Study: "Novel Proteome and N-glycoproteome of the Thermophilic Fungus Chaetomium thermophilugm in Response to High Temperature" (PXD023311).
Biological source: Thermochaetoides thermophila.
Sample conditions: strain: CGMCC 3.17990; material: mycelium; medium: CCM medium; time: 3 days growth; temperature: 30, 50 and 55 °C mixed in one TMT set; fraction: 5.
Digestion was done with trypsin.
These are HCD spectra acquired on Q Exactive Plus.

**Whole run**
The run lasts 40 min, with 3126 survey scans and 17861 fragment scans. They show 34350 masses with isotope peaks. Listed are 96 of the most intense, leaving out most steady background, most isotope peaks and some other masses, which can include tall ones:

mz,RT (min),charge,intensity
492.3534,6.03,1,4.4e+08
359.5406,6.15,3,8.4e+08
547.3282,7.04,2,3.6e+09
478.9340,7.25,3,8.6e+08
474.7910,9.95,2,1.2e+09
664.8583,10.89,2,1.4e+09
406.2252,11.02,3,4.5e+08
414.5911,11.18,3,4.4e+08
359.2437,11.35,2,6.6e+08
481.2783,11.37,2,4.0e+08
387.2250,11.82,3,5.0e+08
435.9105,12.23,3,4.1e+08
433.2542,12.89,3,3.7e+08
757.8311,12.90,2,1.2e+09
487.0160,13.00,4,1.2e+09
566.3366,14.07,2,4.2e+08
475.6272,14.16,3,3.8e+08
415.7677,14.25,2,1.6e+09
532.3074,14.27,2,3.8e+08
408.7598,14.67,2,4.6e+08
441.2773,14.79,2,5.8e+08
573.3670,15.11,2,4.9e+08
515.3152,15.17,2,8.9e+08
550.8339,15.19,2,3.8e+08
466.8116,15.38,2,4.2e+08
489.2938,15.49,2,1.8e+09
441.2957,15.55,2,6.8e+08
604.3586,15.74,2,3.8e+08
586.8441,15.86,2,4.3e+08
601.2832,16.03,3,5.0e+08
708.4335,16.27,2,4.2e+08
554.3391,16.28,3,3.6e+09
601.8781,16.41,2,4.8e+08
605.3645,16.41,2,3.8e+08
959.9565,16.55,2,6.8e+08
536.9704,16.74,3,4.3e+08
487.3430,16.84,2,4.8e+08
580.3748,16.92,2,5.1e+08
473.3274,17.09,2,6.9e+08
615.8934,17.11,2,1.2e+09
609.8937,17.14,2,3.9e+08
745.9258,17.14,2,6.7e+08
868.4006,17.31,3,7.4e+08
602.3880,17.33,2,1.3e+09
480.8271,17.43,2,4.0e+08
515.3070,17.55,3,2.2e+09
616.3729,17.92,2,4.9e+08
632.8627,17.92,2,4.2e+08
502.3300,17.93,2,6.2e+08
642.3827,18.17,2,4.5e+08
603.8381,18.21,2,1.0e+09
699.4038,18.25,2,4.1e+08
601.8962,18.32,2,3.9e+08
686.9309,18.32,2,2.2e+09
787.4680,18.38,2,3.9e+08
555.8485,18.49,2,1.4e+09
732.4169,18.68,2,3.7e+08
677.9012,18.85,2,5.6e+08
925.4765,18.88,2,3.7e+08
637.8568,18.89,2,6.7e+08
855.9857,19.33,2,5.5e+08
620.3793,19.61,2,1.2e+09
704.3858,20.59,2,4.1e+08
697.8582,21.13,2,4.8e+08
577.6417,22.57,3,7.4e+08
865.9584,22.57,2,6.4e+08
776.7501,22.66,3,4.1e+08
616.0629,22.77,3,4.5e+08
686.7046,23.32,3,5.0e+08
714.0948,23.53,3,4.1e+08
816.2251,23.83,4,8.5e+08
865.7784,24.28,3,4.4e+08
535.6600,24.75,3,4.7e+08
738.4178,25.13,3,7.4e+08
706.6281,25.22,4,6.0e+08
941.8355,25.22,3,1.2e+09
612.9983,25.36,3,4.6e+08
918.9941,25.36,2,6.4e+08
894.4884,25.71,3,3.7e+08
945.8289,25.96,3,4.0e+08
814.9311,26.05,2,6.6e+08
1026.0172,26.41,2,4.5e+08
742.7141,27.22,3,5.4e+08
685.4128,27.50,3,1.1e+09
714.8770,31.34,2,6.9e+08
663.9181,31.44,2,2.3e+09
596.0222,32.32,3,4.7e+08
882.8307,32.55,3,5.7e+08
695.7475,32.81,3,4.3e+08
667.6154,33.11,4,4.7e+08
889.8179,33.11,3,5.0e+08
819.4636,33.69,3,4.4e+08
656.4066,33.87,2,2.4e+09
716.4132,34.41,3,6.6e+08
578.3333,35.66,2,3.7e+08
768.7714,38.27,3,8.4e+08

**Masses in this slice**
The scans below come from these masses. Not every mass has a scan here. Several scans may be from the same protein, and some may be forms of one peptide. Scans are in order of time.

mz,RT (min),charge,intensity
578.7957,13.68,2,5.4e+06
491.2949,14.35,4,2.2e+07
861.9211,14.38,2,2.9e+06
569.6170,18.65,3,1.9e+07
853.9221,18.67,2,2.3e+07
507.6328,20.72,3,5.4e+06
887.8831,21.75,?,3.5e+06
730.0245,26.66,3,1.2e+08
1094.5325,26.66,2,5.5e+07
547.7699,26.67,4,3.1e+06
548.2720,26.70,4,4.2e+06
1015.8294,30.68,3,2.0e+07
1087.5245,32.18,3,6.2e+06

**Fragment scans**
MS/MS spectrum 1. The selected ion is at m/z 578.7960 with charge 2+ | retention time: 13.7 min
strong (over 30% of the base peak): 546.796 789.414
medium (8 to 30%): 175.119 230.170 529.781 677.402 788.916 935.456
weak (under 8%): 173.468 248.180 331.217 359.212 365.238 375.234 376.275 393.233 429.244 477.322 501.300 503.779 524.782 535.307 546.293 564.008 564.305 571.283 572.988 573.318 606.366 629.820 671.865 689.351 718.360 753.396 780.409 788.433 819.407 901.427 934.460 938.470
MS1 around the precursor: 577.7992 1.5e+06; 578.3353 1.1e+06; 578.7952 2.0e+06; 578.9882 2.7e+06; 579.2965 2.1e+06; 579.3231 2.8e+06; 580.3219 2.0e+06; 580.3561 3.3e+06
Peak assignments:
y1 175.119
intact tag 230.170
a1 331.217
b1 359.212
y3 375.234
precursor-CH4SO(2+) 546.796
b4-CH4SO 718.360
b5-CH4SO 819.407
Assignment: (tmt)-EM(ox)FETVR
Est. probability: 90%
Other possibilities: -

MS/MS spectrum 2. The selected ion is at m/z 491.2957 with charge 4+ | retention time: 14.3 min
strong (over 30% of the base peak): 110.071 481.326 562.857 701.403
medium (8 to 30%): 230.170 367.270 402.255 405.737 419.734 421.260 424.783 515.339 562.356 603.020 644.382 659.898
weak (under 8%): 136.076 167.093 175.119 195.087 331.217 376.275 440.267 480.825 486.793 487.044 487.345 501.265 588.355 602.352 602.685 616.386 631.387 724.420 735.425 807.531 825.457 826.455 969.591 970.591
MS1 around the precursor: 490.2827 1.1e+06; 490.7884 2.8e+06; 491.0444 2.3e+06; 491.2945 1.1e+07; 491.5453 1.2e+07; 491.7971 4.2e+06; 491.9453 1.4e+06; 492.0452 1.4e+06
Peak assignments:
imm. H 110.071
imm. Y 136.076
int. GH-CO 167.093
int. GH 195.087
intact tag 230.170
b1 331.217
y2(2+) 367.270
y1 376.275
b2 402.255
b6(2+) 419.734
y6(3+) 421.260
y3(2+) 424.783
y7(3+) 440.267
y4(2+) 481.326
precursor-H2O(4+) 486.793
precursor-H2O(4+)+i 487.044
a3 487.345
b7(2+) 501.265
b3 515.339
y5(2+) 562.857
a4 616.386
y6(2+) 631.387
b4 644.382
y7(2+) 659.898
b5 701.403
y8(2+) 724.420
Assignment: (tmt)-TAIEGHYIDK(tmt)K(tmt)
Est. probability: 99%
Other possibilities: -

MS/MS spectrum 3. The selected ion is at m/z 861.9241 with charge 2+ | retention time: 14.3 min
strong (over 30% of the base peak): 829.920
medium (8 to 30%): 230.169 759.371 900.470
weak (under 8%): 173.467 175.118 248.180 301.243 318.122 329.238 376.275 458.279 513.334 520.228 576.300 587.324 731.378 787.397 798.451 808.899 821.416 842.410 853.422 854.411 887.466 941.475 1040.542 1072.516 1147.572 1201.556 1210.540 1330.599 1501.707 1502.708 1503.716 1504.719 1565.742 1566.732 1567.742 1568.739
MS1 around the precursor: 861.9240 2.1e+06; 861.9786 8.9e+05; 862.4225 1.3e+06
Peak assignments:
y1 175.118
intact tag 230.169
a1 301.243
y2-NH3 318.122
b1 329.238
b2 458.279
y4 520.228
b3 587.324
a5 731.378
b5 759.371
precursor-CH4SO(2+) 829.920
b6-CH4SO 842.410
y8-CH4SO 900.470
b7-CH4SO 941.475
b8-CH4SO 1040.542
y10-CH4SO 1072.516
y11-CH4SO 1201.556
y12-CH4SO 1330.599
Assignment: (tmt)-VEEGDM(ox)VVVGQC(cam)R
Est. probability: 99%
Other possibilities: -

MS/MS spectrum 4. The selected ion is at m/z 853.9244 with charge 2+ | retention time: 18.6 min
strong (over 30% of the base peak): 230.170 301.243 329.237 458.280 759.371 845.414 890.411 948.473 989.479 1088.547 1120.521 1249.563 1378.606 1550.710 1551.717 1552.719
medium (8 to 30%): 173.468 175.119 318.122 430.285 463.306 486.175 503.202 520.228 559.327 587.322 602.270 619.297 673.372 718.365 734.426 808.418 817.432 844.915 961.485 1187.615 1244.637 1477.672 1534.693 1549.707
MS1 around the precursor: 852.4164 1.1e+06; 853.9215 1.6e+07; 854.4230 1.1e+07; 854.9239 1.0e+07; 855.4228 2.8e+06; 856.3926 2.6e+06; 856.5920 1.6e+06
Against scan 3, the neutral mass is about 16.00 Da lighter. The peaks in common include that scan's b1, b2, b3, b5, y1 and y4.
Peak assignments:
y1 175.119
intact tag 230.170
a1 301.243
y2-NH3 318.122
b1 329.237
a2 430.285
b2 458.280
y4-NH3 503.202
y4 520.228
a3 559.327
b3 587.322
y5-NH3 602.270
y5 619.297
y6 718.365
b5 759.371
y7 817.432
precursor-H2O(2+) 844.915
precursor-NH3(2+) 845.414
b6 890.411
y8 948.473
a7 961.485
b7 989.479
b8 1088.547
y10 1120.521
b9 1187.615
b10 1244.637
y11 1249.563
y12 1378.606
Assignment: (tmt)-VEEGDMVVVGQC(cam)R
Est. probability: 99%
Other possibilities: -

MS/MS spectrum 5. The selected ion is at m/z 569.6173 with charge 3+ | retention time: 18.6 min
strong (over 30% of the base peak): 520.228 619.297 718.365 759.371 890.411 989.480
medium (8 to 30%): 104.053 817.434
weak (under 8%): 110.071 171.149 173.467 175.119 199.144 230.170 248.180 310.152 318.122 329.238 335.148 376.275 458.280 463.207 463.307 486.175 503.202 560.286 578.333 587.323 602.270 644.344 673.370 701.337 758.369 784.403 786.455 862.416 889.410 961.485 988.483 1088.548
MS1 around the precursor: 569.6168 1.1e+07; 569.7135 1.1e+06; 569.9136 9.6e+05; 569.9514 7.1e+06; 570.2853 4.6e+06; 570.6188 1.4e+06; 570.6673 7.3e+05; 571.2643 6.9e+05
The same neutral mass as scan 4, in a different charge state and at about the same time. The peaks in common include that scan's b6, b7, b8, y1, y4, y5, y6 and y7.
Peak assignments:
imm. M 104.053
int. VV-CO 171.149
y1 175.119
int. VV 199.144
intact tag 230.170
y5(2+) 310.152
y2-NH3 318.122
b1 329.238
y2 335.148
b2 458.280
y3 463.207
y4-NH3 503.202
y4 520.228
b3 587.323
y5-NH3 602.270
y5 619.297
b4 644.344
y6-NH3 701.337
y6 718.365
b5 759.371
y7 817.434
a6 862.416
b6 890.411
a7 961.485
b7 989.480
b8 1088.548
Assignment: (tmt)-VEEGDMVVVGQC(cam)R
Est. probability: 99%
Other possibilities: -

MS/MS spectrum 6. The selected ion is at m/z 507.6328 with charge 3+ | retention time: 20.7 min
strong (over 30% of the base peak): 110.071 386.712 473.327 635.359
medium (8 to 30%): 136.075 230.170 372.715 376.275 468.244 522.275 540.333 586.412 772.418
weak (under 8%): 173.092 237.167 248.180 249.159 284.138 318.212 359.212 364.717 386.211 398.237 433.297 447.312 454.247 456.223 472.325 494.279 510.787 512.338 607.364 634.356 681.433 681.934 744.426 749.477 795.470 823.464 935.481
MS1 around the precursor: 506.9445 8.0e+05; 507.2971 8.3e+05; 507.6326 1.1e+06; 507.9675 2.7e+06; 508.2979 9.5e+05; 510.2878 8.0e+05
Peak assignments:
imm. H 110.071
imm. Y 136.075
intact tag 230.170
y2(2+) 237.167
b1 359.212
y1 376.275
b4(2+) 386.712
b5(2+) 468.244
y2 473.327
a2 494.279
b2 522.275
y3 586.412
a3 607.364
b3 635.359
a4 744.426
y4 749.477
b4 772.418
b5 935.481
Assignment: (tmt)-EYLHYIPK(tmt)
Est. probability: 99%
Other possibilities: -

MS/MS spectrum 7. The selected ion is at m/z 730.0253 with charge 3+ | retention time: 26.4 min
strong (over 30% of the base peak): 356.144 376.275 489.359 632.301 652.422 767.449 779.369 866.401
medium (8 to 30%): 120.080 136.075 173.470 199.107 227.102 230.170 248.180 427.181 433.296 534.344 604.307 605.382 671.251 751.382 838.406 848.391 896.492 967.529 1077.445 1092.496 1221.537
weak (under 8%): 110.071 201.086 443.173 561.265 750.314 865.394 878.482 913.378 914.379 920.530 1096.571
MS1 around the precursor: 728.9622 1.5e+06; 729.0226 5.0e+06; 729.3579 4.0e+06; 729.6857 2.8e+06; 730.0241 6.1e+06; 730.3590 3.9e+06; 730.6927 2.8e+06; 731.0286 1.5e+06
Peak assignments:
imm. F 120.080
imm. Y 136.075
int. PE-CO 199.107
int. EA 201.086
int. PE 227.102
intact tag 230.170
int. PEE 356.144
y1 376.275
int. PEEA 427.181
int. SPEE 443.173
y2 489.359
b3 561.265
y8-H2O(2+) 604.307
b4 632.301
y3 652.422
int. PEEAED 671.251
y4 767.449
b5 779.369
a6 838.406
b6-H2O 848.391
b6 866.401
y5-H2O 878.482
y5 896.492
y6 967.529
b8 1092.496
y7 1096.571
b9 1221.537
Assignment: (tmt)-NC(cam)GAFSPEEAEDYLK(tmt)
Est. probability: 99%
Other possibilities: -
Probable co-eluting peptide: (tmt)-EEM(ox)DYYVEQFATGK(tmt)/3 at m/z 728.69, with y2 433.296, y3 534.344, y4 605.382, b4 750.314, b5 913.378

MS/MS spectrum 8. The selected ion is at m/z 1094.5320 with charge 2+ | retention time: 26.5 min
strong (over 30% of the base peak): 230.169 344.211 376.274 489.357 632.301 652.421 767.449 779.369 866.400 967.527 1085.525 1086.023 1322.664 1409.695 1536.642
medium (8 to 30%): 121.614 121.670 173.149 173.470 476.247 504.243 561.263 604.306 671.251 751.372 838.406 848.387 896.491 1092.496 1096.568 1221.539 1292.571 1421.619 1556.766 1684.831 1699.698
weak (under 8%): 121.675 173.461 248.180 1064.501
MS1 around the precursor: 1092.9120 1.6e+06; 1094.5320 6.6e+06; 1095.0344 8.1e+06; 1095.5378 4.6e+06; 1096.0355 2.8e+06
Same neutral mass as scan 7, in a different charge state and at about the same time. Shared peaks include that scan's b9, y1, y2, y3, y4, y5, y6 and y7.
Peak assignments:
intact tag 230.169
b1 344.211
y1 376.274
a2 476.247
y2 489.357
b2 504.243
b3 561.263
y8-H2O(2+) 604.306
b4 632.301
y3 652.421
int. PEEAED 671.251
a5 751.372
y4 767.449
b5 779.369
a6 838.406
b6-H2O 848.387
b6 866.400
y5 896.491
y6 967.527
a8 1064.501
precursor-H2O(2+) 1085.525
precursor-NH3(2+) 1086.023
b8 1092.496
y7 1096.568
b9 1221.539
b10 1292.571
y9 1322.664
y10 1409.695
b11 1421.619
b12 1536.642
y11 1556.766
y13 1684.831
b13 1699.698
Assignment: (tmt)-NC(cam)GAFSPEEAEDYLK(tmt)
Est. probability: 99%
Other possibilities: -

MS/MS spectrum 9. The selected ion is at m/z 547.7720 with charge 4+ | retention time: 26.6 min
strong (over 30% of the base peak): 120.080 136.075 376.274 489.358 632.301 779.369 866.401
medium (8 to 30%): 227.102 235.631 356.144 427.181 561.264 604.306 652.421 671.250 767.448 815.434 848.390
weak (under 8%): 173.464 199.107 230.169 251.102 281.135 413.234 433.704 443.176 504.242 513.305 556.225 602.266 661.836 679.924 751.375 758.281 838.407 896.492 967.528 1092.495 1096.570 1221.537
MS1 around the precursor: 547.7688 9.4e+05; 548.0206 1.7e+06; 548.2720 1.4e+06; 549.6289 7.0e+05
Same neutral mass as scan 7, at another charge and at about the same time. Recurring here: scan 7's b9, y1, y2, y3, y4, y5, y6 and y7.
Peak assignments:
imm. F 120.080
imm. Y 136.075
int. PE-CO 199.107
int. PE 227.102
intact tag 230.169
int. PEE 356.144
y1 376.274
int. PEEA 427.181
int. SPEE 443.176
y2 489.358
b2 504.242
int. PEEAE 556.225
b3 561.264
y8-H2O(2+) 604.306
b4 632.301
y3 652.421
y9(2+) 661.836
int. PEEAED 671.250
a5 751.375
y4 767.448
b5 779.369
a6 838.407
b6-H2O 848.390
b6 866.401
y5 896.492
y6 967.528
b8 1092.495
y7 1096.570
b9 1221.537
Assignment: (tmt)-NC(cam)GAFSPEEAEDYLK(tmt)
Est. probability: 99%
Other possibilities: -

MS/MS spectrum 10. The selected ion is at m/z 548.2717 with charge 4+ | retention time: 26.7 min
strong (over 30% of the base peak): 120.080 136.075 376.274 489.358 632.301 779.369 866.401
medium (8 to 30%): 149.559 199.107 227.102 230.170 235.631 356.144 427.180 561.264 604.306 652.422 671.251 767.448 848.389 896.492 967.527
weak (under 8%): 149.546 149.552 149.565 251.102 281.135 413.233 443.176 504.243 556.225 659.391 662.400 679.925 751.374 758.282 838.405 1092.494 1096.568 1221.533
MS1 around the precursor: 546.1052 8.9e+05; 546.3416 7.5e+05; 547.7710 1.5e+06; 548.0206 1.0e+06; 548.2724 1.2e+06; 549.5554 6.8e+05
Peak assignments:
imm. F 120.080
imm. Y 136.075
int. PE-CO 199.107
int. PE 227.102
intact tag 230.170
int. PEE 356.144
y1 376.274
int. PEEA 427.180
int. SPEE 443.176
y2 489.358
b2 504.243
int. PEEAE 556.225
b3 561.264
y8-H2O(2+) 604.306
b4 632.301
y3 652.422
int. PEEAED 671.251
a5 751.374
y4 767.448
b5 779.369
a6 838.405
b6-H2O 848.389
b6 866.401
y5 896.492
y6 967.527
b8 1092.494
y7 1096.568
b9 1221.533
Assignment: (tmt)-NC(cam)GAFSPEEAEDYLK(tmt) with an M+2 precursor
Est. probability: 99%
Other possibilities: -

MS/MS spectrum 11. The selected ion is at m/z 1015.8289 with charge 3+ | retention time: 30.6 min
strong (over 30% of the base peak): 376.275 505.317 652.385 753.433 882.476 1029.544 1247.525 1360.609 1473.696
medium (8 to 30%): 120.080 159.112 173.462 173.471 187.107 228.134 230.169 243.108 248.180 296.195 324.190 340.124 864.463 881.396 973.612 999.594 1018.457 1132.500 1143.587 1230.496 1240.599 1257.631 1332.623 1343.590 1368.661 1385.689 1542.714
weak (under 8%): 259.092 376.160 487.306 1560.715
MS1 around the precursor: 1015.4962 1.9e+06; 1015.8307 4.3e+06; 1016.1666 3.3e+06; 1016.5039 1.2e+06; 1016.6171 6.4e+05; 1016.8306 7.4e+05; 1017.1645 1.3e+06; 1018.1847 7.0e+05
Peak assignments: nothing assigned
Assignment: no peptide assigned

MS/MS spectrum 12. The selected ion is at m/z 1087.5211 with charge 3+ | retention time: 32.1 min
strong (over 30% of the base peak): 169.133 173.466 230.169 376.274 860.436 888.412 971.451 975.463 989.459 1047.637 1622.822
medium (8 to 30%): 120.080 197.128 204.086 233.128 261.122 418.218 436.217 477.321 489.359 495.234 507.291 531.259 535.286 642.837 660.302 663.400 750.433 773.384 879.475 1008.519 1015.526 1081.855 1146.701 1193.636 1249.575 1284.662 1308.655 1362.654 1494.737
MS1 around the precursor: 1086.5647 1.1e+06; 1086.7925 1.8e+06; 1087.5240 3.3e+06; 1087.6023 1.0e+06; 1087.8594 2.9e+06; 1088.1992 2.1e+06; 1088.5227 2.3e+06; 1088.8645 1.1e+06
Peak assignments: nothing assigned
Assignment: unknown

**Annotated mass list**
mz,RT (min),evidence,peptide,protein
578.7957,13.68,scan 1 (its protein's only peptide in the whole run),(tmt)-EM(ox)FETVR,Heterokaryon incompatibility protein HET-C-like protein (G0RYJ7) (rests on one peptide)
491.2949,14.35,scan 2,(tmt)-TAIEGHYIDK(tmt)K(tmt),40S ribosomal protein S11-like protein (G0SF00)
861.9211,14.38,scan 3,(tmt)-VEEGDM(ox)VVVGQC(cam)R,40S ribosomal protein S11-like protein (G0SF00)
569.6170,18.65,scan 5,(tmt)-VEEGDMVVVGQC(cam)R,40S ribosomal protein S11-like protein (G0SF00)
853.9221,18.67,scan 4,(tmt)-VEEGDMVVVGQC(cam)R,40S ribosomal protein S11-like protein (G0SF00)
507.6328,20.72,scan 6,(tmt)-EYLHYIPK(tmt),40S ribosomal protein S11-like protein (G0SF00)
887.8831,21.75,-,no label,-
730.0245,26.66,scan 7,(tmt)-NC(cam)GAFSPEEAEDYLK(tmt),ATP citrate synthase (G0S246)
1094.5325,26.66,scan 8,(tmt)-NC(cam)GAFSPEEAEDYLK(tmt),ATP citrate synthase (G0S246)
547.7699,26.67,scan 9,(tmt)-NC(cam)GAFSPEEAEDYLK(tmt),ATP citrate synthase (G0S246)
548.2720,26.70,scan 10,(tmt)-NC(cam)GAFSPEEAEDYLK(tmt) with an M+2 precursor,ATP citrate synthase (G0S246)
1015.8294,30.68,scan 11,no label,-
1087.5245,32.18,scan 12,no label,-

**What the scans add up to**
- Scans 2, 3, 4, 5 and 6: 3 peptides of 40S ribosomal protein S11-like protein (CTHT_0060290, G0SF00, Chaetomium thermophilum). These scans cover residues 52-62, 94-101 and 122-134 of its 161 residues.